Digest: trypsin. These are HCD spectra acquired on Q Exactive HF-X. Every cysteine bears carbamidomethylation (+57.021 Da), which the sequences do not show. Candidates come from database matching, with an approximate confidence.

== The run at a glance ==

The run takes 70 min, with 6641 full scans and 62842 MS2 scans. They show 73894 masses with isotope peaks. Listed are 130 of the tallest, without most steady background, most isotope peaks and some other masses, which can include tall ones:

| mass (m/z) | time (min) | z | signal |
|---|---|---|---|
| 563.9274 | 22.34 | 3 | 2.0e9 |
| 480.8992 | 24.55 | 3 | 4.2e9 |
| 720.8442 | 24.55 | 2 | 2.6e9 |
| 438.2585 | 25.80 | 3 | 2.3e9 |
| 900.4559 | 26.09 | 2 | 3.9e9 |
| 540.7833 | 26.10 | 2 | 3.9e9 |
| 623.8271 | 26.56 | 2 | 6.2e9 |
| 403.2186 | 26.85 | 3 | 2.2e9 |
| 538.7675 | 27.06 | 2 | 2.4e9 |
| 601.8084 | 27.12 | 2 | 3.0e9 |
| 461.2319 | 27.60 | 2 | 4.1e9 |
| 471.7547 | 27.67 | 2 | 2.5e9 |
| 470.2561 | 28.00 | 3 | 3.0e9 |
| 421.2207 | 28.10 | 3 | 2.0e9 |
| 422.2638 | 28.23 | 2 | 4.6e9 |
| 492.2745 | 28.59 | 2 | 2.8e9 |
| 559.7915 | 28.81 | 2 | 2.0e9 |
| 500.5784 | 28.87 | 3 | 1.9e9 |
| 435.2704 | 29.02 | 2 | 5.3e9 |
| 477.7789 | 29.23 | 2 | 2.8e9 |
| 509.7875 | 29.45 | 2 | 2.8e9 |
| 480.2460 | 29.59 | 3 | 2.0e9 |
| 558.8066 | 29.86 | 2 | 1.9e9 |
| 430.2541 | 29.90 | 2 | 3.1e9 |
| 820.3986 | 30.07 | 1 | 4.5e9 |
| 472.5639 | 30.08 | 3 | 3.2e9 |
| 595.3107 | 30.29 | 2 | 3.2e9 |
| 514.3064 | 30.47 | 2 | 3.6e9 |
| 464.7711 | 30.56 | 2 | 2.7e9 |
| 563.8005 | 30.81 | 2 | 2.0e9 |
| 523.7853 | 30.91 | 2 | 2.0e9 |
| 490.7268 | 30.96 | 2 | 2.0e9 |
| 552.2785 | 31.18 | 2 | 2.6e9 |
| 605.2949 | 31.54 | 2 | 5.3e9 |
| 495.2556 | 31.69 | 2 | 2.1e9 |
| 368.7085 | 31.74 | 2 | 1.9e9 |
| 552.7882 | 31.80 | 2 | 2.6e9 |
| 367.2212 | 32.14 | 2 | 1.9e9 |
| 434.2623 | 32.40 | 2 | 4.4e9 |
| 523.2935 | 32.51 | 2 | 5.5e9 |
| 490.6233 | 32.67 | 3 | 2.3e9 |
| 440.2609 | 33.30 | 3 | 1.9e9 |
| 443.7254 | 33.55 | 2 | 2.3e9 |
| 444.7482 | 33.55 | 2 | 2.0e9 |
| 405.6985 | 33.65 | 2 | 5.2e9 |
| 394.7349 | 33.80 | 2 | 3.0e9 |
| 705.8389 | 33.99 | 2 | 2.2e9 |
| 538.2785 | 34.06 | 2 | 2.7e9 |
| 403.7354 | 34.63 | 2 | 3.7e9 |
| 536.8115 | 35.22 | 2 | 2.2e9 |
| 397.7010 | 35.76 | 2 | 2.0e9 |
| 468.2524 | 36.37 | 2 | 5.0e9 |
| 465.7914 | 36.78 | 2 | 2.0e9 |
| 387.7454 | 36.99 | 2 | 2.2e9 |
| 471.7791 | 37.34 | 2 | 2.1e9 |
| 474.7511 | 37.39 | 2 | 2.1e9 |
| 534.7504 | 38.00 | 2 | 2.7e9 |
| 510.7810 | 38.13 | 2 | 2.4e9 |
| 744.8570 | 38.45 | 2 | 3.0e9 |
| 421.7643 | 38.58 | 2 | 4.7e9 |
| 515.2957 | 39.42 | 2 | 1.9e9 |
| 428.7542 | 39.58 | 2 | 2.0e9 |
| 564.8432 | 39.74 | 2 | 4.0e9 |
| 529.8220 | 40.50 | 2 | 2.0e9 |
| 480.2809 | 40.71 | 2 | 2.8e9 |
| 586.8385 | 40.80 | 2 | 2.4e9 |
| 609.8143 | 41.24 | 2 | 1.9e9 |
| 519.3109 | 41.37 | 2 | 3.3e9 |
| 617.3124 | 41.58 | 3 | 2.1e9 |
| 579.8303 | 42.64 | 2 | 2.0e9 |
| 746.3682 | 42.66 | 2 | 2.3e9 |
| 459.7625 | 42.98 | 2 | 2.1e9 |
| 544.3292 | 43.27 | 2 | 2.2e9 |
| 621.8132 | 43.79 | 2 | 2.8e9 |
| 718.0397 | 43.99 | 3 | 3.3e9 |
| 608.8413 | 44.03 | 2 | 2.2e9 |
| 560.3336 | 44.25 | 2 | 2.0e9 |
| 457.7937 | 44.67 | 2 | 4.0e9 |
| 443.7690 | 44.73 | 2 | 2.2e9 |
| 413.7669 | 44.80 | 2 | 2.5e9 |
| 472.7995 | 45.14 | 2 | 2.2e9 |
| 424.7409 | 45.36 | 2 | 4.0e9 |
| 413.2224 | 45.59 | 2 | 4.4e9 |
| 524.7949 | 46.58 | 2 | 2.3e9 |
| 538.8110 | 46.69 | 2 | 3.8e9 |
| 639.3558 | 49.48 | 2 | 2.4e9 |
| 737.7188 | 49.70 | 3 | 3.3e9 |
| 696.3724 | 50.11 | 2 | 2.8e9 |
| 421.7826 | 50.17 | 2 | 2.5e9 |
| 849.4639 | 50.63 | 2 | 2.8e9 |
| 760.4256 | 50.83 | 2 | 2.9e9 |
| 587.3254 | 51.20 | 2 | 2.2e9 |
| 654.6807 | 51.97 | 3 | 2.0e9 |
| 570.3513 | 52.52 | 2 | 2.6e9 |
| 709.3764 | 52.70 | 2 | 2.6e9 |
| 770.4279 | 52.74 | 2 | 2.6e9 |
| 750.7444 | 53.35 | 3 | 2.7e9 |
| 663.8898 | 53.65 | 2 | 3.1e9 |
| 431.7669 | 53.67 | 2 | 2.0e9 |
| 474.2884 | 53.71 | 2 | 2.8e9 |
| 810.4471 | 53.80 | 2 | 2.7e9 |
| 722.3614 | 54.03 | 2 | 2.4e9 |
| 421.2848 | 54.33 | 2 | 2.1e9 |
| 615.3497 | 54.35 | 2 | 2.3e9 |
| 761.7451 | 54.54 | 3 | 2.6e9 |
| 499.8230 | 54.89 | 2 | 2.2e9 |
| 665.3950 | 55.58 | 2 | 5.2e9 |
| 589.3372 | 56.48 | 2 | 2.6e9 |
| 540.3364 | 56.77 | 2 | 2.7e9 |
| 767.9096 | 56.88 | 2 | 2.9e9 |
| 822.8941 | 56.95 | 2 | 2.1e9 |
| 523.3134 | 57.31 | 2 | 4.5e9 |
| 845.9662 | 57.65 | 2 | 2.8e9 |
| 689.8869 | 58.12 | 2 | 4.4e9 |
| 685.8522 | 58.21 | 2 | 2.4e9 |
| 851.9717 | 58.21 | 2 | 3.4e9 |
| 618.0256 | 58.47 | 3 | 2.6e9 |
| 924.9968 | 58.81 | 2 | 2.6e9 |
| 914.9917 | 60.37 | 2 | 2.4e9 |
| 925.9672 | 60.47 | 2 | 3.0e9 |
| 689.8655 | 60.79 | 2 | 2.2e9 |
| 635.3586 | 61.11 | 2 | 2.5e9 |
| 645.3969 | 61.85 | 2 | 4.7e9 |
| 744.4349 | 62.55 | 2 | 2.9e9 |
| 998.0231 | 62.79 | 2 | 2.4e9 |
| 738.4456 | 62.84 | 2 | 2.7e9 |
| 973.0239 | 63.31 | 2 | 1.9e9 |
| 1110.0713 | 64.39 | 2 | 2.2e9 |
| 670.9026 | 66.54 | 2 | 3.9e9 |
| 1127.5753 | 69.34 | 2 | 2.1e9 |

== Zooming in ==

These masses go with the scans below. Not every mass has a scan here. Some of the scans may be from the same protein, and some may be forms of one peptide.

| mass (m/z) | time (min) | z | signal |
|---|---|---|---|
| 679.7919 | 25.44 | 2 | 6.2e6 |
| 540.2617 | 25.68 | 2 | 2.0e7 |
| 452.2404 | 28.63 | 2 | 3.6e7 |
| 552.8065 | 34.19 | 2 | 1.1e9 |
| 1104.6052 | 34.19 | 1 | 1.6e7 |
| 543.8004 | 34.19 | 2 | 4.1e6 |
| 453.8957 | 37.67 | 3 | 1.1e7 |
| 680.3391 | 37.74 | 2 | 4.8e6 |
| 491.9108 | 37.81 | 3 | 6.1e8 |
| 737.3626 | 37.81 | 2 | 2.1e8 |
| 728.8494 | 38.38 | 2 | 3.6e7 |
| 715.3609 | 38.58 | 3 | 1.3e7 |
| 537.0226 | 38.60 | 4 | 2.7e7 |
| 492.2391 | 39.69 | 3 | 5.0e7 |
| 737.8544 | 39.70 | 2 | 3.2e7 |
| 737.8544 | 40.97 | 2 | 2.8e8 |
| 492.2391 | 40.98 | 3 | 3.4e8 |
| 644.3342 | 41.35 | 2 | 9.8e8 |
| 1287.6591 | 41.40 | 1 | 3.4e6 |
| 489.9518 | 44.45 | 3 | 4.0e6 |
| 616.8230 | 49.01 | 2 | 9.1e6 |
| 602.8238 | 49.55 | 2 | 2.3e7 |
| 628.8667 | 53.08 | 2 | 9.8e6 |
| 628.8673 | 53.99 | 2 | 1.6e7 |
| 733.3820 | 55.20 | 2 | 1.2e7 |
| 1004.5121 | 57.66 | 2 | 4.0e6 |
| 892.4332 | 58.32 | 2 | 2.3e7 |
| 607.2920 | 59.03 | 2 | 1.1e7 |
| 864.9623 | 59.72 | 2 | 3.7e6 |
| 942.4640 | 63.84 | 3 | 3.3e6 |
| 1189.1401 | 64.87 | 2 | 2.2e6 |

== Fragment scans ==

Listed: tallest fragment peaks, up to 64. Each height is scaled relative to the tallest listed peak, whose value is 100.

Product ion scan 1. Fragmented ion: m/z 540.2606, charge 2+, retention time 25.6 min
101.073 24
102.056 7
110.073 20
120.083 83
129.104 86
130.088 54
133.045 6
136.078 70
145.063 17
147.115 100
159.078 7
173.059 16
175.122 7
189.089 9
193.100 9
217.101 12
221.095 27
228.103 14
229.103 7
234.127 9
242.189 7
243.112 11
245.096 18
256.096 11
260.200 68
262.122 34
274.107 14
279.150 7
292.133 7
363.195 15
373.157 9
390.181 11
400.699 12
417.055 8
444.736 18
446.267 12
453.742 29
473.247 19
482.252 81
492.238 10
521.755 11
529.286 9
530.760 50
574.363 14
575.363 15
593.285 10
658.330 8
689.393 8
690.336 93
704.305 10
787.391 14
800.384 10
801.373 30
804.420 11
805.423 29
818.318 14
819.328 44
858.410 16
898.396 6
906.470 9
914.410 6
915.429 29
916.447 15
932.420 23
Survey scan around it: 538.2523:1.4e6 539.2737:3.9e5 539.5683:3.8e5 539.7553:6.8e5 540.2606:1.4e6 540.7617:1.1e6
Best hit: FNQPTESEK, probability 99%
Source protein: Elongation factor G-binding protein (RAK27_00475, A0AAW9JWP8)
Peak labels: y1+ = 147.115, y3+ = 363.195, y4+ = 492.238, y5+ = 593.285, y6+ = 690.336, b2+ = 262.122, b3+ = 390.181, y1-H2O+ = 129.104, y1-NH3+ = 130.088, y7-H2O+ = 800.384, y7-NH3+ = 801.373, y7-H2O++ = 400.699, y8-NH3+ = 915.429, b2-NH3+ = 245.096, b3-NH3+ = 373.157, a2+ = 234.127, imm. Q = 101.073, imm. E = 102.056, imm. F = 120.083

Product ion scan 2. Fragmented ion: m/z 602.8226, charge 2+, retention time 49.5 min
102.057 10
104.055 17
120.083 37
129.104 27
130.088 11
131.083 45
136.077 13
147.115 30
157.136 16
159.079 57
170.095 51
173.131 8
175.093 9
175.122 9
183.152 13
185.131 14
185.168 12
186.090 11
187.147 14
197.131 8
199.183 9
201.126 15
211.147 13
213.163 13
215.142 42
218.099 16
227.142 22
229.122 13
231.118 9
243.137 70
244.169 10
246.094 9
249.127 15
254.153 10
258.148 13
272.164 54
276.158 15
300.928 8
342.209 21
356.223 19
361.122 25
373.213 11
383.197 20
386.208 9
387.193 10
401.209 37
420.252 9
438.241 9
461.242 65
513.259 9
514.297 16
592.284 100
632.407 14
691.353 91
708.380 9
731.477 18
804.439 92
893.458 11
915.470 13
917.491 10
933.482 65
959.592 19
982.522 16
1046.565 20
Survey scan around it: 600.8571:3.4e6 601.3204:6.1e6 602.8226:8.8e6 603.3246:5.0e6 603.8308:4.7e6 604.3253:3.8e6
Best hit: SALELVMGQEK, probability 99%
Source protein: Organic hydroperoxide resistance protein (RAK27_09545, A0AAW9K668)
Peak labels: y1+ = 147.115, y2+ = 276.158, y4+ = 461.242, y5+ = 592.284, y6+ = 691.353, y7+ = 804.439, y8+ = 933.482, y9+ = 1046.565, b2+ = 159.079, b3+ = 272.164, b4+ = 401.209, b5+ = 514.297, y1-H2O+ = 129.104, y1-NH3+ = 130.088, y2-H2O+ = 258.148, y3-H2O+ = 386.208, y3-NH3+ = 387.193, y8-H2O+ = 915.470, b3-H2O+ = 254.153, b4-H2O+ = 383.197, a2+ = 131.083, a3+ = 244.169, a4+ = 373.213, int AL-CO = 157.136, int AL = 185.131, int LV-CO = 185.168, int GQ = 186.090, int LV = 213.163, int LE-CO = 215.142, int VM = 231.118, int LE = 243.137, int ELV = 342.209, int LEL = 356.223, imm. E = 102.057, imm. M = 104.055

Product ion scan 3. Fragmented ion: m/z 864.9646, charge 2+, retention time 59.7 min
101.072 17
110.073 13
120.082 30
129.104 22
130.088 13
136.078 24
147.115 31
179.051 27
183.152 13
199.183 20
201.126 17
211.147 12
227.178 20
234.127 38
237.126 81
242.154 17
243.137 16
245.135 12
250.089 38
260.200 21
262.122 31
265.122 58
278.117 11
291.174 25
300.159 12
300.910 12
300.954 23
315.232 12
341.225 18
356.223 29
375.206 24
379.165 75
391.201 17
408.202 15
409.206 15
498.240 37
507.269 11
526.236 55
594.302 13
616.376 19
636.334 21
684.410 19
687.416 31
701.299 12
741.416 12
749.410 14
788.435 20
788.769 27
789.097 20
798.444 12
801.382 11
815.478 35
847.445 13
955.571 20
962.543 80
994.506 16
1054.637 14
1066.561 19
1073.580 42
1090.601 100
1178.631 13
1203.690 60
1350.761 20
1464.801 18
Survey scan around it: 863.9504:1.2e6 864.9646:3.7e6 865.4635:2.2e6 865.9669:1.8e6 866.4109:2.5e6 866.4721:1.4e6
Best hit: TYNFIQFQANELLK, probability 99%
Source protein: Elongation factor G-binding protein (RAK27_00475, A0AAW9JWP8)
Peak labels: y1+ = 147.115, y2+ = 260.200, y5+ = 616.376, y6+ = 687.416, y7+ = 815.478, y8+ = 962.543, y9+ = 1090.601, y10+ = 1203.690, y11+ = 1350.761, y12+ = 1464.801, b2+ = 265.122, b3+ = 379.165, b4+ = 526.236, y1-H2O+ = 129.104, y1-NH3+ = 130.088, y7-NH3+ = 798.444, y9-NH3+ = 1073.580, a2+ = 237.126, a4+ = 498.240, int LL-CO = 199.183, int LL = 227.178, int NF-CO = 234.127, int IQ = 242.154, int EL = 243.137, int NF = 262.122, int YN = 278.117, int ELL = 356.223, int NFI = 375.206, imm. Q = 101.072, imm. F = 120.082, imm. Y = 136.078

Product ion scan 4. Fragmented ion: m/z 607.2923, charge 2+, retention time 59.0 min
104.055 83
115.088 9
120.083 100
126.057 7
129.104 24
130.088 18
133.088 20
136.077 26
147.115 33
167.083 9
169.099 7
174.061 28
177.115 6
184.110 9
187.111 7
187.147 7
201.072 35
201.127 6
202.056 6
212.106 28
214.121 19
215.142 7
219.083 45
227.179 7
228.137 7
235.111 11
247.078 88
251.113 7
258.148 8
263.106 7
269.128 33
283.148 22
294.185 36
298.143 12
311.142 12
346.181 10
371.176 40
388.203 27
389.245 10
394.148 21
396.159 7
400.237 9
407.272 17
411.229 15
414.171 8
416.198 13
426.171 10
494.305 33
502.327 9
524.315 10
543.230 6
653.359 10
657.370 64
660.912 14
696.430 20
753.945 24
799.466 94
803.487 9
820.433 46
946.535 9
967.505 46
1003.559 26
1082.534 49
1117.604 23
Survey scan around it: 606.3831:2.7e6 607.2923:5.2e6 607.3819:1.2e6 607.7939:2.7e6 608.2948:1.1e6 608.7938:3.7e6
Best hit: MDFYYSLFK, probability 99%
Source protein: Aromatic acid exporter family protein (RAK27_08065, A0AAW9K2D0)
Peak labels: y1+ = 147.115, y2+ = 294.185, y3+ = 407.272, y4+ = 494.305, y5+ = 657.370, y6+ = 820.433, y7+ = 967.505, y8+ = 1082.534, b2+ = 247.078, b3+ = 394.148, y1-H2O+ = 129.104, y1-NH3+ = 130.088, a2+ = 219.083, int SL = 201.127, int DF-CO = 235.111, int DF = 263.106, int FY-CO = 283.148, int FY = 311.142, int YYS-H2O = 396.159, int YYS = 414.171, int DFY = 426.171, imm. M = 104.055, imm. F = 120.083, imm. Y = 136.077

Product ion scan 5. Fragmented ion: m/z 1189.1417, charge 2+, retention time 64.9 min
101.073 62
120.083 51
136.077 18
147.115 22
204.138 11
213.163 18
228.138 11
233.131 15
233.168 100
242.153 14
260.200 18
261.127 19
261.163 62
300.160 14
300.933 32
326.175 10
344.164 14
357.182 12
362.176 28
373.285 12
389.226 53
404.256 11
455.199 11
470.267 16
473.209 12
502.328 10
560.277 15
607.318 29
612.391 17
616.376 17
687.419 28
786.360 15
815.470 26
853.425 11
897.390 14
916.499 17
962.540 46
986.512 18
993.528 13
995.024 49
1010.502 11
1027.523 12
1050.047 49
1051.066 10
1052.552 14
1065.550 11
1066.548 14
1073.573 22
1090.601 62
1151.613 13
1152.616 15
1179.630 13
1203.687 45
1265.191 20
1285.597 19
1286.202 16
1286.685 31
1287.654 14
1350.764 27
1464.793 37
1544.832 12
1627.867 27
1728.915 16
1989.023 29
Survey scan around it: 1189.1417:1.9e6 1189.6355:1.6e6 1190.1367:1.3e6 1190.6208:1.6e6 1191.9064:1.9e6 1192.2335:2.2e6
Against scan 3, this peptide measures about 648.35 Da heavier. The peaks in common include that scan's y5+, y6+, y7+, y8+, y9+, y10+, y11+ and y12+.
Best hit: FIQPYTYNFIQFQANELLK, probability 90%
Source protein: Elongation factor G-binding protein (RAK27_00475, A0AAW9JWP8)
Peak labels: y1+ = 147.115, y2+ = 260.200, y3+ = 373.285, y4+ = 502.328, y5+ = 616.376, y6+ = 687.419, y7+ = 815.470, y8+ = 962.540, y9+ = 1090.601, y10+ = 1203.687, y11+ = 1350.764, y12+ = 1464.793, y13+ = 1627.867, y14+ = 1728.915, y16+ = 1989.023, y16++ = 995.024, b2+ = 261.163, b3+ = 389.226, b10+ = 1287.654, y9-NH3+ = 1073.573, y16-NH3++ = 986.512, y17-H2O++ = 1050.047, a2+ = 233.168, int PY-CO = 233.131, int IQ = 242.153, int PY = 261.127, int PYT-H2O = 344.164, int NEL = 357.182, int PYT = 362.176, int NELL = 470.267, int PYTYNF = 786.360, imm. Q = 101.073, imm. F = 120.083, imm. Y = 136.077

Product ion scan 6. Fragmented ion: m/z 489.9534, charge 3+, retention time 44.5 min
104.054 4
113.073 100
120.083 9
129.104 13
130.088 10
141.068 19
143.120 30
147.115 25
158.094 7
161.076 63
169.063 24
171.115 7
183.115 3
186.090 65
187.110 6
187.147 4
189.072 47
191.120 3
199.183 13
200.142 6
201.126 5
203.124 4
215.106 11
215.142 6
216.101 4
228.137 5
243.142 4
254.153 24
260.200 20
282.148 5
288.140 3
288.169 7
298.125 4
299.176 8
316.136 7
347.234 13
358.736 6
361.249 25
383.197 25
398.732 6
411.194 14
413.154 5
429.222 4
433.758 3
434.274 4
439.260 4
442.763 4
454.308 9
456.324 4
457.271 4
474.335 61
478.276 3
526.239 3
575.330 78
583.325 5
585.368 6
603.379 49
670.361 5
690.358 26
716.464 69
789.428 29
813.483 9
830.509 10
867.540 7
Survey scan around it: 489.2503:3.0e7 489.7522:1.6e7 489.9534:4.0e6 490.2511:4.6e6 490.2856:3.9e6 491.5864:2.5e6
Best hit: LIGIEGTLSPTTHK as its M+1 isotope, probability 35%
Source protein: Elongation factor G-binding protein (RAK27_00475, A0AAW9JWP8), if the peptide is right
Peak labels: y1+ = 147.115, y5+ = 583.325, y6+ = 670.361, y1-NH3+ = 130.088, a2+ = 199.183

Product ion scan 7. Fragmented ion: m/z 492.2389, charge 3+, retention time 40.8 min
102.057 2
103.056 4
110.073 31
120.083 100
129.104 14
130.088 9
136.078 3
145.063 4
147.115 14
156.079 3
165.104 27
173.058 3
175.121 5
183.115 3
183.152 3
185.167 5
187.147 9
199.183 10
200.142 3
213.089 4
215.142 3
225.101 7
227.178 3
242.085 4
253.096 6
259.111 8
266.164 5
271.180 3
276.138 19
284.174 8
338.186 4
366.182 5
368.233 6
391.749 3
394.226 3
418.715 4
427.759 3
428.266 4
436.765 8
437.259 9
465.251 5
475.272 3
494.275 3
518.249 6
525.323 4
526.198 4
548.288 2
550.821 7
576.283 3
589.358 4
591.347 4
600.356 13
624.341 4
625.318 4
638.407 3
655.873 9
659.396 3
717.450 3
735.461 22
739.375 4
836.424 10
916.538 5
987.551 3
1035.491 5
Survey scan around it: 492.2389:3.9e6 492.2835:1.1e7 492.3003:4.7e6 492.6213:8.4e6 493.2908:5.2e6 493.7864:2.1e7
Best hit: N[Deamidated]GESHLPDGSFSVK, probability 85%
Source protein: Organic hydroperoxide resistance protein (RAK27_09545, A0AAW9K668)
Peak labels: y1+ = 147.115, y6+ = 624.341, y7+ = 739.375, y8+ = 836.424, y8++ = 418.715, b2+ = 173.058, b5+ = 526.198, y1-H2O+ = 129.104, y1-NH3+ = 130.088, a2+ = 145.063, int SHL = 338.186, imm. E = 102.057, imm. H = 110.073, imm. F = 120.083

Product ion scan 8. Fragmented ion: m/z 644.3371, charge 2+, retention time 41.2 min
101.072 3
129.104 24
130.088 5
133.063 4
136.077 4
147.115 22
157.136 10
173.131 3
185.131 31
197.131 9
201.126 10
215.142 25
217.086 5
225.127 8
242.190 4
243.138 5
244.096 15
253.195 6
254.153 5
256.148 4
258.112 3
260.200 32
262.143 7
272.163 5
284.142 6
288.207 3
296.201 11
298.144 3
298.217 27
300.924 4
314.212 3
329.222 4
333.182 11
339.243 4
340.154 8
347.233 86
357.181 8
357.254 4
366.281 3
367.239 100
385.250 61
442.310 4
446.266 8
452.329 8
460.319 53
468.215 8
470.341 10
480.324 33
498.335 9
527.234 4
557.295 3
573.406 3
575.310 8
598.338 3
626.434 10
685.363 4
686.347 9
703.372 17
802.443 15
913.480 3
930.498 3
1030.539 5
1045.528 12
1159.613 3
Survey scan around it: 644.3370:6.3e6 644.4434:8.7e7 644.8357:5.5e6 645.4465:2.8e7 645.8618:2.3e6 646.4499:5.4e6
Best hit: ELDQVQELADK, probability 99%
Source protein: Organic hydroperoxide resistance protein (RAK27_09545, A0AAW9K668)
Peak labels: y1+ = 147.115, y2+ = 262.143, y3+ = 333.182, y4+ = 446.266, y5+ = 575.310, y6+ = 703.372, y7+ = 802.443, y8+ = 930.498, y9+ = 1045.528, b2+ = 243.138, y1-H2O+ = 129.104, y1-NH3+ = 130.088, y5-H2O+ = 557.295, y6-H2O+ = 685.363, y6-NH3+ = 686.347, y8-NH3+ = 913.480, b2-H2O+ = 225.127, b3-H2O+ = 340.154, b4-H2O+ = 468.215, a2+ = 215.142, int LDQ = 357.181, imm. Q = 101.072

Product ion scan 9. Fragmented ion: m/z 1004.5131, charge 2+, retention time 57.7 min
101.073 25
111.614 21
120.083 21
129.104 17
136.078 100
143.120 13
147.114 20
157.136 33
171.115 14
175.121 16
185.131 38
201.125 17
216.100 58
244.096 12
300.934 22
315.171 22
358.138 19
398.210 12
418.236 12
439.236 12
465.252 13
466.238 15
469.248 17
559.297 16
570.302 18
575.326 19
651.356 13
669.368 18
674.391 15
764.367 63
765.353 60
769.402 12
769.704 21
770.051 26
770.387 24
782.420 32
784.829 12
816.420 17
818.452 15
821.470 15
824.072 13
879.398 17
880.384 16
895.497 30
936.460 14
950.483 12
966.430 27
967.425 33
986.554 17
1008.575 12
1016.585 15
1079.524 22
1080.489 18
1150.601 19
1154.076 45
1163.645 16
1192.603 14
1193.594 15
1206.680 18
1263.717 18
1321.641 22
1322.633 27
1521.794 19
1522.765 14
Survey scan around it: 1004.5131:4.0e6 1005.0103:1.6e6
Best hit: SQVTATVELLSDPSDNGFK, probability 99%
Source protein: Organic hydroperoxide resistance protein (RAK27_09545, A0AAW9K668)
Peak labels: y1+ = 147.114, y4+ = 465.252, y7+ = 764.367, y8+ = 879.398, y9+ = 966.430, y10+ = 1079.524, y11+ = 1192.603, y12+ = 1321.641, b2+ = 216.100, b3+ = 315.171, b8+ = 816.420, y1-H2O+ = 129.104, b4-H2O+ = 398.210, b5-H2O+ = 469.248, b6-H2O+ = 570.302, b7-H2O+ = 669.368, imm. Q = 101.073, imm. F = 120.083, y9+ isotope = 967.425

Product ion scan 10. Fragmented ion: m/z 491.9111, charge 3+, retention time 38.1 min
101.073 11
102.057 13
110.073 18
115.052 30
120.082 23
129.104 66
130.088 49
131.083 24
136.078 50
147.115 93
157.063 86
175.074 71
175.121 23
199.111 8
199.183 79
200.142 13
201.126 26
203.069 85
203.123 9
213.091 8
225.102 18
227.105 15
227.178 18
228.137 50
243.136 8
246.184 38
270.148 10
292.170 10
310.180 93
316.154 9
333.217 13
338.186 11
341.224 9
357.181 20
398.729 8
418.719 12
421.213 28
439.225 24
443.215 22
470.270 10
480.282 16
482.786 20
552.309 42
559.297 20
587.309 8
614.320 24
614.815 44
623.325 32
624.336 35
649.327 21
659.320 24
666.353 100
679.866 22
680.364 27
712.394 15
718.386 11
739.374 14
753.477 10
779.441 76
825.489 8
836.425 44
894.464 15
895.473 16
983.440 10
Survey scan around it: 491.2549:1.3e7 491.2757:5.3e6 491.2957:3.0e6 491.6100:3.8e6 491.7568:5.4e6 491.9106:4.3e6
Against scan 7, the neutral mass is about 0.98 Da lighter. The peaks in common include scan 7's y1+, y6+, y7+, y8+ and y8++.
Best hit: NGESHLPDGSFSVK, probability 99%
Source protein: Organic hydroperoxide resistance protein (RAK27_09545, A0AAW9K668)
Peak labels: y1+ = 147.115, y2+ = 246.184, y3+ = 333.217, y4+ = 480.282, y6+ = 624.336, y7+ = 739.374, y8+ = 836.425, y8++ = 418.719, y11++ = 587.309, y1-H2O+ = 129.104, y1-NH3+ = 130.088, imm. E = 102.057, imm. H = 110.073, imm. F = 120.082

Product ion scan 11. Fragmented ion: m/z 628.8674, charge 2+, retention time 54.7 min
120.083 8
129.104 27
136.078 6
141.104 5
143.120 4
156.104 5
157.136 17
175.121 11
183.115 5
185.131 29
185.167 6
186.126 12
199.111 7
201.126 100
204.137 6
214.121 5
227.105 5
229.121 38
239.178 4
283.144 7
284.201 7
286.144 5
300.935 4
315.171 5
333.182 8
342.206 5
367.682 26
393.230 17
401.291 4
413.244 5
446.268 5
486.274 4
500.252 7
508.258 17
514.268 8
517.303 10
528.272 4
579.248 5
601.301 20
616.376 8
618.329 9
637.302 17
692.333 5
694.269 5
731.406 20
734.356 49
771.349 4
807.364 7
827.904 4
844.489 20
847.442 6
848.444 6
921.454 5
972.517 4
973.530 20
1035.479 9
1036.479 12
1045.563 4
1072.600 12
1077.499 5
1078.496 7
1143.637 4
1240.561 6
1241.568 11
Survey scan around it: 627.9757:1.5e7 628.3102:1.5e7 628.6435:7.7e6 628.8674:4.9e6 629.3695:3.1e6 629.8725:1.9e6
Best hit: LAVELDVAIEGK, probability 99%
Source protein: Organic hydroperoxide resistance protein (RAK27_09545, A0AAW9K668)
Peak labels: y2+ = 204.137, y3+ = 333.182, y4+ = 446.268, y5+ = 517.303, y6+ = 616.376, y7+ = 731.406, y8+ = 844.489, y9+ = 973.530, y10+ = 1072.600, y11+ = 1143.637, b2+ = 185.131, b3+ = 284.201, b4+ = 413.244, y1-H2O+ = 129.104, y2-H2O+ = 186.126, y3-H2O+ = 315.171, a2+ = 157.136, int DVA = 286.144
Looks chimeric with: DILDGKYDDLPEDAFR, charge 3, m/z 627.97; its peaks: y1+ = 175.121, b2+ = 229.121, b3+ = 342.206, y3+ = 393.230, y4+ = 508.258, y5+ = 637.302, y6+ = 734.356, y7+ = 847.442, b9+ = 1035.479, y9+ = 1077.499, y10+ = 1240.561

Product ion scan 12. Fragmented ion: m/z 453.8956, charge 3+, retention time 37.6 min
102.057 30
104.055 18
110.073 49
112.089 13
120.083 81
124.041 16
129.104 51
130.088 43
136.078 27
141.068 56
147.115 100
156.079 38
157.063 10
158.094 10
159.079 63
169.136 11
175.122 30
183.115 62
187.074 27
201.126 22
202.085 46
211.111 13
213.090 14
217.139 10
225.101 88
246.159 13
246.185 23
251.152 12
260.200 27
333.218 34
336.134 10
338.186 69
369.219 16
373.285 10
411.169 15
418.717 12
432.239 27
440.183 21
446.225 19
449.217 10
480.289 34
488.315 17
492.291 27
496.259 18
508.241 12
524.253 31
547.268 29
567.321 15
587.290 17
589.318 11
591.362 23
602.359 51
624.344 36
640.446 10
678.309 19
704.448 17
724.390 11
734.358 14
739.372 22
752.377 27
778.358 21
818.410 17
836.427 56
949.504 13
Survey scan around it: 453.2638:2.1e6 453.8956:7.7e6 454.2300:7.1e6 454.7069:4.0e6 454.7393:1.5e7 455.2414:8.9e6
Compared with scan 10, the neutral mass is about 114.05 Da lighter. The peaks in common include scan 10's y1+, y2+, y3+, y4+, y6+, y7+, y8+ and y8++.
Best hit: GESHLPDGSFSVK, probability 99%
Source protein: Organic hydroperoxide resistance protein (RAK27_09545, A0AAW9K668)
Peak labels: y1+ = 147.115, y2+ = 246.185, y3+ = 333.218, y4+ = 480.289, y5+ = 567.321, y6+ = 624.344, y7+ = 739.372, y8+ = 836.427, y8++ = 418.717, y9+ = 949.504, b2+ = 187.074, b4+ = 411.169, b5+ = 524.253, y1-H2O+ = 129.104, y1-NH3+ = 130.088, y8-H2O+ = 818.410, a2+ = 159.079, a5+ = 496.259, int SHL = 338.186, imm. E = 102.057, imm. H = 110.073, imm. F = 120.083

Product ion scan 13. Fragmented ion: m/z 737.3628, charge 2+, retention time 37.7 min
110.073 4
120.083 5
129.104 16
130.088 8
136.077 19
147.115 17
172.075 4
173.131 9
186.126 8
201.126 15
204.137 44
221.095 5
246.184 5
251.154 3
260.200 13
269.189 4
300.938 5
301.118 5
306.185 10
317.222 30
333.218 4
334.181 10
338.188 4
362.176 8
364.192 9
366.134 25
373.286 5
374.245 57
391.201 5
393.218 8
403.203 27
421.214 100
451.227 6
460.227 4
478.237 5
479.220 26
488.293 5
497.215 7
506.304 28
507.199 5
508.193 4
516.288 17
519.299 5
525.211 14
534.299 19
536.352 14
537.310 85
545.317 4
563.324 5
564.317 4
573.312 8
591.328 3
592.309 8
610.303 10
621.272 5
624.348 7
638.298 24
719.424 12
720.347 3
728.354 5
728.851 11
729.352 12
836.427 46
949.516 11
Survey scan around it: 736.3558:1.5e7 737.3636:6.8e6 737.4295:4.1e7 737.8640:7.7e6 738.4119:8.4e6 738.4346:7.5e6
The same neutral mass as scan 10, at another charge and at about the same time. Recurring here: that scan's y1+, y2+, y3+, y6+ and y8+.
Best hit: NGESHLPDGSFSVK, probability 99%
Source protein: Organic hydroperoxide resistance protein (RAK27_09545, A0AAW9K668)
Peak labels: y1+ = 147.115, y2+ = 246.184, y3+ = 333.218, y6+ = 624.348, y8+ = 836.427, y9+ = 949.516, b2+ = 172.075, b3+ = 301.118, b5+ = 525.211, b6+ = 638.298, y1-H2O+ = 129.104, y1-NH3+ = 130.088, b5-H2O+ = 507.199, b5-NH3+ = 508.193, b6-NH3+ = 621.272, a5+ = 497.215, a6+ = 610.303, precursor-H2O++ = 728.354, precursor-NH3++ = 728.851, imm. H = 110.073, imm. F = 120.083, precursor-NH3++ isotope = 729.352

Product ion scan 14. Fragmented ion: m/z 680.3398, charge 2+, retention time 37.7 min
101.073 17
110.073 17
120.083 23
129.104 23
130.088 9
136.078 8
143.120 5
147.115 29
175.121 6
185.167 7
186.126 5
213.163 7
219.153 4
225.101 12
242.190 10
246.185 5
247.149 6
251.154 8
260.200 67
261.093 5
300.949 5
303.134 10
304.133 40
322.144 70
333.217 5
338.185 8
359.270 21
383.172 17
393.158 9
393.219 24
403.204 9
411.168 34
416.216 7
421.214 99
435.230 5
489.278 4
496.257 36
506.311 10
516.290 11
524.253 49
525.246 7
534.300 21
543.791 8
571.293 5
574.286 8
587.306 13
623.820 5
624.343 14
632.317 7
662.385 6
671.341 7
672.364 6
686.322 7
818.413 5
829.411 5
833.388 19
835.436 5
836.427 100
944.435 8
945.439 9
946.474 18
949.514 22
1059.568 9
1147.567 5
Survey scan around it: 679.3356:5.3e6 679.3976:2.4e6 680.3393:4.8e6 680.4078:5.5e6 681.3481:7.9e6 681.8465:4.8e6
The same neutral mass as scan 12, at another charge and at about the same time. Shared peaks include that scan's b4+, b5+, y1+, y2+, y3+, y6+, y8+ and y9+.
Best hit: GESHLPDGSFSVK, probability 99%
Source protein: Organic hydroperoxide resistance protein (RAK27_09545, A0AAW9K668)
Peak labels: y1+ = 147.115, y2+ = 246.185, y3+ = 333.217, y6+ = 624.343, y8+ = 836.427, y9+ = 949.514, y10++ = 543.791, y11++ = 587.306, b4+ = 411.168, b5+ = 524.253, y1-H2O+ = 129.104, y1-NH3+ = 130.088, y8-H2O+ = 818.413, b4-H2O+ = 393.158, a4+ = 383.172, a5+ = 496.257, precursor-H2O++ = 671.341, int SFS-H2O = 304.133, int SFS = 322.144, int SHL = 338.185, int SFSV = 421.214, imm. H = 110.073, imm. F = 120.083

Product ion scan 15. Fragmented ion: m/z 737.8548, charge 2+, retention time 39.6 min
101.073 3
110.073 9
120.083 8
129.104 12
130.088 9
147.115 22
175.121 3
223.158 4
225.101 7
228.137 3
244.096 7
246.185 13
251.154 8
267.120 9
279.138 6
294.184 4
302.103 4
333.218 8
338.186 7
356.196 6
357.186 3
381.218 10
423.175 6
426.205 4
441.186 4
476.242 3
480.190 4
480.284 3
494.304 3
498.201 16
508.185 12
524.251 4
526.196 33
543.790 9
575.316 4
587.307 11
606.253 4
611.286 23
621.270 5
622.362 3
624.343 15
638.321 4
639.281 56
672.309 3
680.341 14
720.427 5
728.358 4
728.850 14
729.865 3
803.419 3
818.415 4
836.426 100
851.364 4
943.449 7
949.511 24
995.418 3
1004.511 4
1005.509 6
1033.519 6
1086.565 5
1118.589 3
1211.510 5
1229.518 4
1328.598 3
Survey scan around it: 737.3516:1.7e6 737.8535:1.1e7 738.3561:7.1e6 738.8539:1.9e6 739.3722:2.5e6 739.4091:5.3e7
Same neutral mass as scan 7, at another charge. Shared peaks include scan 7's b5+, y1+, y6+ and y8+.
Best hit: N[Deamidated]GESHLPDGSFSVK, probability 99%
Source protein: Organic hydroperoxide resistance protein (RAK27_09545, A0AAW9K668)
Peak labels: y1+ = 147.115, y2+ = 246.185, y3+ = 333.218, y4+ = 480.284, y6+ = 624.343, y8+ = 836.426, y9+ = 949.511, y10+ = 1086.565, y10++ = 543.790, y11++ = 587.307, y13++ = 680.341, b3+ = 302.103, b5+ = 526.196, b6+ = 639.281, b8+ = 851.364, b10+ = 995.418, b12+ = 1229.518, b13+ = 1328.598, y1-H2O+ = 129.104, y1-NH3+ = 130.088, y8-H2O+ = 818.415, b5-H2O+ = 508.185, b6-H2O+ = 621.270, b12-H2O+ = 1211.510, b12-H2O++ = 606.253, a5+ = 498.201, a6+ = 611.286, precursor-H2O++ = 728.850, int HL-CO = 223.158, int SH = 225.101, int HL = 251.154, int SHL = 338.186, imm. H = 110.073, imm. F = 120.083

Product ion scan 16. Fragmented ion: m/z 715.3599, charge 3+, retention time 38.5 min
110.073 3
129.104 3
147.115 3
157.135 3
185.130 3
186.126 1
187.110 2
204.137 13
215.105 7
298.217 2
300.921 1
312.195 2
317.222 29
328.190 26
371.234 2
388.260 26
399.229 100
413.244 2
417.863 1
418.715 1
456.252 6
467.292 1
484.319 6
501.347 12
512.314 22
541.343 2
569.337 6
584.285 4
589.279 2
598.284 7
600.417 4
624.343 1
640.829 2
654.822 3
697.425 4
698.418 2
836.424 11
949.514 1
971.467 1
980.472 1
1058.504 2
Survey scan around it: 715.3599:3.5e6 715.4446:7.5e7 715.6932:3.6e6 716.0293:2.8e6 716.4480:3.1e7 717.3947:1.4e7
Relative to scan 15, this peptide measures about 669.36 Da heavier. The peaks in common include that scan's y1+, y6+, y8+ and y9+. Shifted by that mass: that scan's b3+ to 971.467 (b10+ here).
Best hit: AINTGGRN[Deamidated]GESHLPDGSFSVK, probability 70%; alternatively AIN[Deamidated]TGGRNGESHLPDGSFSVK, probability 15%
The peaks do not settle the modification site.
Source protein: Organic hydroperoxide resistance protein (RAK27_09545, A0AAW9K668)
Peak labels, assuming the first: y1+ = 147.115, y6+ = 624.343, y8+ = 836.424, y8++ = 418.715, y9+ = 949.514, y19++ = 980.472, b2+ = 185.130, b10+ = 971.467, b11+ = 1058.504, b12++ = 598.284, b13++ = 654.822, y1-H2O+ = 129.104, b12-H2O++ = 589.279, a2+ = 157.135, imm. H = 110.073

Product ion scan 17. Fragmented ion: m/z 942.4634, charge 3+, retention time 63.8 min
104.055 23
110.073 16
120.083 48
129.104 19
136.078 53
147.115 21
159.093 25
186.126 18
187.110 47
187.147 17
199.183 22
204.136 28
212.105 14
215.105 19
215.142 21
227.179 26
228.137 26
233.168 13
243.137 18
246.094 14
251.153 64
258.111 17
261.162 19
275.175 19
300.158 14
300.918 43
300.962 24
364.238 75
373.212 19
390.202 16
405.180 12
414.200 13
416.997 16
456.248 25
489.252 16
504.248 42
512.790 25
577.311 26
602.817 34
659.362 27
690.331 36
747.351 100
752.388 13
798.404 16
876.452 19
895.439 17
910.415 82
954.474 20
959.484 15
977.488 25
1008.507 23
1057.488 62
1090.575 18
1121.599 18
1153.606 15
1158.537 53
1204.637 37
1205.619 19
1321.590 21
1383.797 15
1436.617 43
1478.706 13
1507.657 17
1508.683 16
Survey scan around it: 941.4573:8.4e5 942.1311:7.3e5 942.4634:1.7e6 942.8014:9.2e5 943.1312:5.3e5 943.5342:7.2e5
Best hit: LHIPNWDTLNLADYTFYGWNDAGK as its M+1 isotope, probability 99%
Source protein: Elongation factor G-binding protein (RAK27_00475, A0AAW9JWP8)
Peak labels: y1+ = 147.115, y2+ = 204.136, y3+ = 275.175, y4+ = 390.202, y5+ = 504.248, y6+ = 690.331, y7+ = 747.351, y8+ = 910.415, y9+ = 1057.488, y10+ = 1158.537, y11+ = 1321.590, y12+ = 1436.617, y13+ = 1507.657, b2+ = 251.153, b3+ = 364.238, b7+ = 876.452, b8+ = 977.488, b8++ = 489.252, b9+ = 1090.575, b10+ = 1204.637, b10++ = 602.817, b11++ = 659.362, b13++ = 752.388, y1-H2O+ = 129.104, y2-H2O+ = 186.126, y2-NH3+ = 187.110, b8-H2O+ = 959.484, int TL-CO = 187.147, int PN = 212.105, int TL = 215.142, int LN = 228.137, int LAD = 300.158, int NLAD = 414.200, imm. H = 110.073, imm. F = 120.083, imm. Y = 136.078, imm. W = 159.093

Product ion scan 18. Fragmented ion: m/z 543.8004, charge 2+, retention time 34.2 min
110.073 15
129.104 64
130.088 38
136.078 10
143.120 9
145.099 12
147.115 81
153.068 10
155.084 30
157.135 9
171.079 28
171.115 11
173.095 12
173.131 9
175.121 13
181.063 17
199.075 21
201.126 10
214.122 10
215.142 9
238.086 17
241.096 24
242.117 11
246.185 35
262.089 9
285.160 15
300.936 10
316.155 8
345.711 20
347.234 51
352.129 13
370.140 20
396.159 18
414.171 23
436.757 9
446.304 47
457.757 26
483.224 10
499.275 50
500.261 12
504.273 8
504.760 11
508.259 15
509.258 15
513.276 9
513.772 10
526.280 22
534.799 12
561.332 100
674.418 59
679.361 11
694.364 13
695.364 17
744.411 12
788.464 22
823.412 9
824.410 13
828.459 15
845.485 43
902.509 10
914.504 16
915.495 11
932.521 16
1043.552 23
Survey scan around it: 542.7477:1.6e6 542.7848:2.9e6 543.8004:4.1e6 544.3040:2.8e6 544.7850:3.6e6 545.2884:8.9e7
Best hit: ATS[Dehydrated]GNIDVTVK, probability 65%; alternatively AT[Dehydrated]SGNIDVTVK, probability 25%
The peaks do not settle the modification site.
Source protein: Organic hydroperoxide resistance protein (RAK27_09545, A0AAW9K668)
Peak labels, assuming the first: y1+ = 147.115, y2+ = 246.185, y3+ = 347.234, y4+ = 446.304, y5+ = 561.332, y6+ = 674.418, y7+ = 788.464, y8+ = 845.485, y9+ = 914.504, y9++ = 457.757, b2+ = 173.095, b3+ = 242.117, y1-H2O+ = 129.104, y1-NH3+ = 130.088, y8-NH3+ = 828.459, y10-H2O++ = 499.275, b2-H2O+ = 155.084, b5-NH3+ = 396.159, b6-H2O+ = 508.259, b9-H2O+ = 823.412, a2+ = 145.099, a3+ = 214.122, precursor-H2O++ = 534.799, int TS[Dehydrated]-H2O = 153.068, int TS[Dehydrated] = 171.079, int VT-CO = 173.131, int VT = 201.126, int S[Dehydrated]GN = 241.096, int GNI = 285.160, int DVT = 316.155

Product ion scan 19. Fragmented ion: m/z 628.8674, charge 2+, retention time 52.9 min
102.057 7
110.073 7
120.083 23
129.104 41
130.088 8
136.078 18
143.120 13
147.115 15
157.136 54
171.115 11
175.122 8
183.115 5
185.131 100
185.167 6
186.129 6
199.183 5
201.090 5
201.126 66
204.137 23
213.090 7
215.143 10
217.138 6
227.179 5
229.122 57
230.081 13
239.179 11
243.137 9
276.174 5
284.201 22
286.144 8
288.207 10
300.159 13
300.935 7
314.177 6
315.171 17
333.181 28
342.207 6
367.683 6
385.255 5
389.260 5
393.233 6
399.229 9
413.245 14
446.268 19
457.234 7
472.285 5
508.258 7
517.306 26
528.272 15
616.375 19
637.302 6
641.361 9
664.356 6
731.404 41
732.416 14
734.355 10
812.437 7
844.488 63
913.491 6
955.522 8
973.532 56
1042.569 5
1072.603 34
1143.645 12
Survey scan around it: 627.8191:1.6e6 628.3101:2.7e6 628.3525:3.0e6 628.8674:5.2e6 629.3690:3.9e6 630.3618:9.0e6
Same precursor as scan 11, but 2 min earlier. Shared peaks include scan 11's y4+, y5+, y6+, y7+, y8+, y9+, y10+ and y11+.
Best hit: LAVELDVAIEGK, probability 99%
Source protein: Organic hydroperoxide resistance protein (RAK27_09545, A0AAW9K668)
Peak labels: y1+ = 147.115, y2+ = 204.137, y3+ = 333.181, y4+ = 446.268, y5+ = 517.306, y6+ = 616.375, y7+ = 731.404, y8+ = 844.488, y9+ = 973.532, y10+ = 1072.603, y11+ = 1143.645, b2+ = 185.131, b3+ = 284.201, b4+ = 413.245, b6+ = 641.361, y1-H2O+ = 129.104, y1-NH3+ = 130.088, y3-H2O+ = 315.171, y9-H2O+ = 955.522, a2+ = 157.136, int AV-CO = 143.120, int AV = 171.115, int VE-CO = 201.126, int EL-CO = 215.143, int VE = 229.122, int EL = 243.137, int DVA = 286.144, int AVE = 300.159, int AIE = 314.177, int VEL = 342.207, int LDVA = 399.229, int VELD = 457.234, imm. E = 102.057

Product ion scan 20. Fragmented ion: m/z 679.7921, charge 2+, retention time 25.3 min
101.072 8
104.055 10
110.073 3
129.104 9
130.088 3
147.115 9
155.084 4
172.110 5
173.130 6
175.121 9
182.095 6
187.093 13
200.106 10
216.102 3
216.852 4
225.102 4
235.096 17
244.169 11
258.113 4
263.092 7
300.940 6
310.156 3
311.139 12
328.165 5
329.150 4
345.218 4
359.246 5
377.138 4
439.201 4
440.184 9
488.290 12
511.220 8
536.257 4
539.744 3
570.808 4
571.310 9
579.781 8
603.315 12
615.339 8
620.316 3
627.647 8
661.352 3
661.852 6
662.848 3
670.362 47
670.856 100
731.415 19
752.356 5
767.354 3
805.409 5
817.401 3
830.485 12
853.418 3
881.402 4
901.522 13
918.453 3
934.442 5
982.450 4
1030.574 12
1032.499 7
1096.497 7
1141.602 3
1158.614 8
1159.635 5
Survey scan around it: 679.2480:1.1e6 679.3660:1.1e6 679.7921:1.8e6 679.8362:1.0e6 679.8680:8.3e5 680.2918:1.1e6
Best hit: unassigned

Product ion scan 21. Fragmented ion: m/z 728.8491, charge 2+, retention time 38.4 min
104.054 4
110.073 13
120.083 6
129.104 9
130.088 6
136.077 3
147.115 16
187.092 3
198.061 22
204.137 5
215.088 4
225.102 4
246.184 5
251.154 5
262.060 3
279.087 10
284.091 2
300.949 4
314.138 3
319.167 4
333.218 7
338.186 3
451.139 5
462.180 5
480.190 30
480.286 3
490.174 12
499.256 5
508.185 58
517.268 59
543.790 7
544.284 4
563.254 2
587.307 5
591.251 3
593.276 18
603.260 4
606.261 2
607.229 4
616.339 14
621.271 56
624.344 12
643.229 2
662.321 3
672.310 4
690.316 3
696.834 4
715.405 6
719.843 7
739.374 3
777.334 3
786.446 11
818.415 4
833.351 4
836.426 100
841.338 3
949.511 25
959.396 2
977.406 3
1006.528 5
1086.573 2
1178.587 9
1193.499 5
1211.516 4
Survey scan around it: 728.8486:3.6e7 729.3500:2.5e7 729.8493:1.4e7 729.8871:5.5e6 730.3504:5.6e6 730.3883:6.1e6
Compared with scan 13, this peptide measures about 17.03 Da lighter. Shared peaks include that scan's y1+, y2+, y3+, y6+, y8+ and y9+. Moved by the same mass: scan 13's b3+ to 284.091, b5+ to 508.185, b6+ to 621.271.
Best hit: N[Ammonia-loss]GESHLPDGSFSVK, probability 70%
Source protein: Organic hydroperoxide resistance protein (RAK27_09545, A0AAW9K668), if the peptide is right
Peak labels: y1+ = 147.115, y2+ = 246.184, y3+ = 333.218, y4+ = 480.286, y6+ = 624.344, y7+ = 739.374, y8+ = 836.426, y9+ = 949.511, y10+ = 1086.573, y10++ = 543.790, y11++ = 587.307, b3+ = 284.091, b5+ = 508.185, b6+ = 621.271, b8+ = 833.351, b10+ = 977.406, b12+ = 1211.516, b12++ = 606.261, y1-H2O+ = 129.104, y1-NH3+ = 130.088, y8-H2O+ = 818.415, b5-H2O+ = 490.174, b6-H2O+ = 603.260, b10-H2O+ = 959.396, b12-H2O+ = 1193.499, a5+ = 480.190, a6+ = 593.276, precursor-H2O++ = 719.843, int SH = 225.102, int HL = 251.154, int SHL = 338.186, int PDGSFS = 591.251, imm. H = 110.073, imm. F = 120.083

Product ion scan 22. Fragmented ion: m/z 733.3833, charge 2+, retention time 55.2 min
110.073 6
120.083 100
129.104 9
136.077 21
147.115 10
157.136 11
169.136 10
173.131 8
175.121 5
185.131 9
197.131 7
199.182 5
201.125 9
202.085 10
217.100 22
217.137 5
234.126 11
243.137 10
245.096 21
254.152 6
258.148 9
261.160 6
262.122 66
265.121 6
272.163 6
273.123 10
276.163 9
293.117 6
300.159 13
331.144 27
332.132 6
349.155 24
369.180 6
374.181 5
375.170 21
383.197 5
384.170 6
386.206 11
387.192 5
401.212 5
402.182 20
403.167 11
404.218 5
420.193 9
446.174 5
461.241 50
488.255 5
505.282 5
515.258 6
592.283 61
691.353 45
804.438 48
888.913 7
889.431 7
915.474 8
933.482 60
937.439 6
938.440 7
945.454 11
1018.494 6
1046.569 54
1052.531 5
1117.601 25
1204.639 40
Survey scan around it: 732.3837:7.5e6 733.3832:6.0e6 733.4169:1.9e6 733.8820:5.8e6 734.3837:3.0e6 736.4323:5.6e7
Compared with scan 2, this peptide measures about 261.12 Da heavier. The peaks in common include that scan's y1+, y4+, y5+, y6+, y7+, y8+ and y9+. Moved by the same mass: that scan's b2+ to 420.193 (b4+ here).
Best hit: FNSALELVMGQEK, probability 99%
Source protein: Organic hydroperoxide resistance protein (RAK27_09545, A0AAW9K668)
Peak labels: y1+ = 147.115, y3+ = 404.218, y4+ = 461.241, y5+ = 592.283, y6+ = 691.353, y7+ = 804.438, y8+ = 933.482, y9+ = 1046.569, y10+ = 1117.601, y11+ = 1204.639, b2+ = 262.122, b3+ = 349.155, b4+ = 420.193, y1-H2O+ = 129.104, y2-H2O+ = 258.148, y3-H2O+ = 386.206, y3-NH3+ = 387.192, y8-H2O+ = 915.474, b2-NH3+ = 245.096, b3-H2O+ = 331.144, b3-NH3+ = 332.132, b4-H2O+ = 402.182, b4-NH3+ = 403.167, a2+ = 234.126, int AL-CO = 157.136, int AL = 185.131, int NS = 202.085, int LE = 243.137, int SAL-H2O = 254.152, int SAL = 272.163, int NSA = 273.123, int MGQE = 446.174, imm. F = 120.083

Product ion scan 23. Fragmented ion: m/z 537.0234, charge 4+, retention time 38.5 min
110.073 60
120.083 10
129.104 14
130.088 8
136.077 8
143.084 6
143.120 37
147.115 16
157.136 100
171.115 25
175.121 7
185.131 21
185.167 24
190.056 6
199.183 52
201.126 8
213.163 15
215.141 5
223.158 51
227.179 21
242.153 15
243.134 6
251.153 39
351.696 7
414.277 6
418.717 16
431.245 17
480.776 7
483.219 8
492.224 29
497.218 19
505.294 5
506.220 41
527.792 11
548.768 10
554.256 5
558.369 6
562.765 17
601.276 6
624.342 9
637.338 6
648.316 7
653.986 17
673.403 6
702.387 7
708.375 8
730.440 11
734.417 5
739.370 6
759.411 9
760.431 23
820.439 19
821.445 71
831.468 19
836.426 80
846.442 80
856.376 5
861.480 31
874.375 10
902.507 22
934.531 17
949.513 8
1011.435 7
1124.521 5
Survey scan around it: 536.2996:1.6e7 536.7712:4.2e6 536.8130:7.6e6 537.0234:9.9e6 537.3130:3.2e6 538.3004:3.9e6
Best hit: AINTGGRN[Deamidated]GESHLPDGSFSVK as its M+1 isotope, probability 75%; alternatively AIN[Deamidated]TGGRNGESHLPDGSFSVK as its M+1 isotope, probability 15%
Source protein: Organic hydroperoxide resistance protein (RAK27_09545, A0AAW9K668)
Peak labels, assuming the first: y1+ = 147.115, y6+ = 624.342, y7+ = 739.370, y8+ = 836.426, y8++ = 418.717, y9+ = 949.513, y19+++ = 653.986, b2+ = 185.131, y1-H2O+ = 129.104, y1-NH3+ = 130.088, a2+ = 157.136, imm. H = 110.073, imm. F = 120.083

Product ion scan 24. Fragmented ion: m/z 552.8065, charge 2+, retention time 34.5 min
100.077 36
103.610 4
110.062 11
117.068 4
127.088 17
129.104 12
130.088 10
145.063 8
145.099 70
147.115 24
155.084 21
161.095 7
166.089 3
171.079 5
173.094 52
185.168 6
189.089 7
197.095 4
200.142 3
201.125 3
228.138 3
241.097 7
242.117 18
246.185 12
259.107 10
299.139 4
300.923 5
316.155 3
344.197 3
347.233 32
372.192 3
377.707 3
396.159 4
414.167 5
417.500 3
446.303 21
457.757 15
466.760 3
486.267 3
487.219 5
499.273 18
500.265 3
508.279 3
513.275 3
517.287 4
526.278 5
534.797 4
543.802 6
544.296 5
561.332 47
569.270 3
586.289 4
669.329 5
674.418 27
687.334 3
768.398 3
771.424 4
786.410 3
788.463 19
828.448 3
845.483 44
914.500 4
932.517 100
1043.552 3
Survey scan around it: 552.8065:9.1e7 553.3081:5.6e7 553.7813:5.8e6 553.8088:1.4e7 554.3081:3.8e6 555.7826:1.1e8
Best hit: ATSGNIDVTVK, probability 99%
Source protein: Organic hydroperoxide resistance protein (RAK27_09545, A0AAW9K668)
Peak labels: y1+ = 147.115, y2+ = 246.185, y3+ = 347.233, y4+ = 446.303, y5+ = 561.332, y6+ = 674.418, y7+ = 788.463, y8+ = 845.483, y9+ = 932.517, y9++ = 466.760, y10++ = 517.287, b2+ = 173.094, y1-H2O+ = 129.104, y1-NH3+ = 130.088, y9-H2O+ = 914.500, y9-H2O++ = 457.757, y10-H2O++ = 508.279, b2-H2O+ = 155.084, b3-H2O+ = 242.117, b4-H2O+ = 299.139, b5-NH3+ = 414.167, a2+ = 145.099, precursor-H2O++ = 543.802, precursor-NH3++ = 544.296, int SG-CO = 117.068, int SG = 145.063, int TS-CO = 161.095, int TS-H2O = 171.079, int TS = 189.089, int NI-CO = 200.142, int VT = 201.125, int NI = 228.138, int SGN-H2O = 241.097, int SGN = 259.107, int DVT = 316.155, int SGNI = 372.192

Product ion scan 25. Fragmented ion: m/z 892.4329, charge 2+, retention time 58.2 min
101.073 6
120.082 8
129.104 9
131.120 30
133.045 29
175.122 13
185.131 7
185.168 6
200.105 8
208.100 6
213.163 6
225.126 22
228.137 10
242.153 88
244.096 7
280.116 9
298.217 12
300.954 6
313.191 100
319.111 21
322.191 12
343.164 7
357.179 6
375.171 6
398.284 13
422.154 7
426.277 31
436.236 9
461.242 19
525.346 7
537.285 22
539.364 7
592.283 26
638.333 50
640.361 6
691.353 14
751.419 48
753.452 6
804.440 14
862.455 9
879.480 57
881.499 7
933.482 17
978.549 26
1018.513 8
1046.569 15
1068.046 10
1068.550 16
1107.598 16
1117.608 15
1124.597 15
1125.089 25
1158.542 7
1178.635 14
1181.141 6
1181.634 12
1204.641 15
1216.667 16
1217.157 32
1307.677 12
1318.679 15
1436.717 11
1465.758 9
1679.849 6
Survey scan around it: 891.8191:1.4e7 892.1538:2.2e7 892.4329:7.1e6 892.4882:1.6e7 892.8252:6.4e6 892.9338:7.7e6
Against scan 22, this peptide measures about 318.10 Da heavier. Recurring here: that scan's y4+, y5+, y6+, y7+, y8+, y9+, y10+ and y11+.
Best hit: SACFNSALELVMGQEK, probability 99%
Source protein: Organic hydroperoxide resistance protein (RAK27_09545, A0AAW9K668)
Peak labels: y4+ = 461.242, y5+ = 592.283, y6+ = 691.353, y7+ = 804.440, y8+ = 933.482, y9+ = 1046.569, y10+ = 1117.608, y11+ = 1204.641, y12+ = 1318.679, y13+ = 1465.758, b3+ = 319.111, y1-H2O+ = 129.104, imm. Q = 101.073, imm. F = 120.082, imm. C(cam) = 133.045

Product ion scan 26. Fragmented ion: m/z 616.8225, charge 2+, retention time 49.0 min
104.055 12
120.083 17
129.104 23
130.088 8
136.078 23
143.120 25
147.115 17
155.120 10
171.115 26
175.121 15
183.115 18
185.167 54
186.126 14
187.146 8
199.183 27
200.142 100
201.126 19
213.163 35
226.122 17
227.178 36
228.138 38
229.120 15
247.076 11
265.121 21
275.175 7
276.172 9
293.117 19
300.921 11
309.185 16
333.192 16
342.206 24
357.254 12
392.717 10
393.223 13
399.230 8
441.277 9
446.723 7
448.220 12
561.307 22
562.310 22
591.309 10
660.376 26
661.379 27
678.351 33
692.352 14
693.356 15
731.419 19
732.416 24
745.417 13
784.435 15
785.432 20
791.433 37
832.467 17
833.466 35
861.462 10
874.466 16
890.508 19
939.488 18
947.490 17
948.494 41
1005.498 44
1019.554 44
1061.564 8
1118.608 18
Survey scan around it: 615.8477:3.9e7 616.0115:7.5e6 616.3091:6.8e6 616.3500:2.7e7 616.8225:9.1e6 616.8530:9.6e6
Best hit: NIMELDELQK, probability 99%
Source protein: Elongation factor G-binding protein (RAK27_00475, A0AAW9JWP8)
Peak labels: y1+ = 147.115, y2+ = 275.175, y6+ = 745.417, y7+ = 874.466, y8+ = 1005.498, b2+ = 228.138, y1-H2O+ = 129.104, y1-NH3+ = 130.088, a2+ = 200.142, imm. M = 104.055
Looks chimeric with: LGLDTAVIDSAR, charge 2, m/z 615.85; its peaks: b2+ = 171.115, y1+ = 175.121, y3+ = 333.192, b4+ = 399.230, y4+ = 448.220, y5+ = 561.307, y6+ = 660.376, y7+ = 731.419, y8+ = 832.467, y9+ = 947.490

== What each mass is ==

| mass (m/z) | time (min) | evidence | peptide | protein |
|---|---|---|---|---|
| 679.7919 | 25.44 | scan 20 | unknown | - |
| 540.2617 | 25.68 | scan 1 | FNQPTESEK | Elongation factor G-binding protein (A0AAW9JWP8) |
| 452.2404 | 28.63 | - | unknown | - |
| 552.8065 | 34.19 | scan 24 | ATSGNIDVTVK | Organic hydroperoxide resistance protein (A0AAW9K668) |
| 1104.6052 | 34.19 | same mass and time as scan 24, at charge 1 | ATSGNIDVTVK | Organic hydroperoxide resistance protein (A0AAW9K668) |
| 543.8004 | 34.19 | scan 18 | ATS[Dehydrated]GNIDVTVK (site uncertain) | Organic hydroperoxide resistance protein (A0AAW9K668) |
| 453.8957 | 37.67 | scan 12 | GESHLPDGSFSVK | Organic hydroperoxide resistance protein (A0AAW9K668) |
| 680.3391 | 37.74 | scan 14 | GESHLPDGSFSVK | Organic hydroperoxide resistance protein (A0AAW9K668) |
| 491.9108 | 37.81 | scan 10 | NGESHLPDGSFSVK | Organic hydroperoxide resistance protein (A0AAW9K668) |
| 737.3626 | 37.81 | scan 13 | NGESHLPDGSFSVK | Organic hydroperoxide resistance protein (A0AAW9K668) |
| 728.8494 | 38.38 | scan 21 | N[Ammonia-loss]GESHLPDGSFSVK (uncertain) | Organic hydroperoxide resistance protein (A0AAW9K668), if the peptide is right |
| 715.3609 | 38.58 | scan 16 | AINTGGRN[Deamidated]GESHLPDGSFSVK (site uncertain) | Organic hydroperoxide resistance protein (A0AAW9K668) |
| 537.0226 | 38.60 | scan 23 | AINTGGRN[Deamidated]GESHLPDGSFSVK as its M+1 isotope (uncertain) | Organic hydroperoxide resistance protein (A0AAW9K668) |
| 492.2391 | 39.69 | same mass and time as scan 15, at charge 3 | N[Deamidated]GESHLPDGSFSVK | Organic hydroperoxide resistance protein (A0AAW9K668) |
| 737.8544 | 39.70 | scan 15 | N[Deamidated]GESHLPDGSFSVK | Organic hydroperoxide resistance protein (A0AAW9K668) |
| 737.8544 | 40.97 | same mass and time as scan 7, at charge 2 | N[Deamidated]GESHLPDGSFSVK | Organic hydroperoxide resistance protein (A0AAW9K668) |
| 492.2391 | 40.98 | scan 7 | N[Deamidated]GESHLPDGSFSVK | Organic hydroperoxide resistance protein (A0AAW9K668) |
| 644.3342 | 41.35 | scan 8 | ELDQVQELADK | Organic hydroperoxide resistance protein (A0AAW9K668) |
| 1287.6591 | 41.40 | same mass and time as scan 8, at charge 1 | ELDQVQELADK | Organic hydroperoxide resistance protein (A0AAW9K668) |
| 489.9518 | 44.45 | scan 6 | LIGIEGTLSPTTHK as its M+1 isotope (only a guess) | Elongation factor G-binding protein (A0AAW9JWP8), if the peptide is right |
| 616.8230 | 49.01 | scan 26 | NIMELDELQK | Elongation factor G-binding protein (A0AAW9JWP8) |
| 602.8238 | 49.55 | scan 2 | SALELVMGQEK | Organic hydroperoxide resistance protein (A0AAW9K668) |
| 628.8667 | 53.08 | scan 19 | LAVELDVAIEGK | Organic hydroperoxide resistance protein (A0AAW9K668) |
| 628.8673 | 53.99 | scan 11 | LAVELDVAIEGK | Organic hydroperoxide resistance protein (A0AAW9K668) |
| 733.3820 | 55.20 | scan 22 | FNSALELVMGQEK | Organic hydroperoxide resistance protein (A0AAW9K668) |
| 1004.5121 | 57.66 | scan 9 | SQVTATVELLSDPSDNGFK | Organic hydroperoxide resistance protein (A0AAW9K668) |
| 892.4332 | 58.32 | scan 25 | SACFNSALELVMGQEK | Organic hydroperoxide resistance protein (A0AAW9K668) |
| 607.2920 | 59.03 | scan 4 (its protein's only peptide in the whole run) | MDFYYSLFK | Aromatic acid exporter family protein (A0AAW9K2D0) (rests on one peptide) |
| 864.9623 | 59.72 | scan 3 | TYNFIQFQANELLK | Elongation factor G-binding protein (A0AAW9JWP8) |
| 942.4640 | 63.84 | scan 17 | LHIPNWDTLNLADYTFYGWNDAGK as its M+1 isotope | Elongation factor G-binding protein (A0AAW9JWP8) |
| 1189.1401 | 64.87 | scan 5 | FIQPYTYNFIQFQANELLK | Elongation factor G-binding protein (A0AAW9JWP8) |

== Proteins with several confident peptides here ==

- Scans 1, 3, 5, 17 and 26: 5 peptides of Elongation factor G-binding protein (RAK27_00475, A0AAW9JWP8). These scans cover residues 4-22, 48-56, 104-127 and 197-206 of its 215 residues. Scan 6 may belong here too.
- Scans 2, 7, 8, 9, 10, 11, 12, 13, 14, 15, 16, 18, 19, 22, 23, 24 and 25: 10 peptides of Organic hydroperoxide resistance protein (RAK27_09545, A0AAW9K668). These scans cover residues 12-32, 57-72, 77-118 and 128-138 of its 145 residues. Scan 21 may belong here too.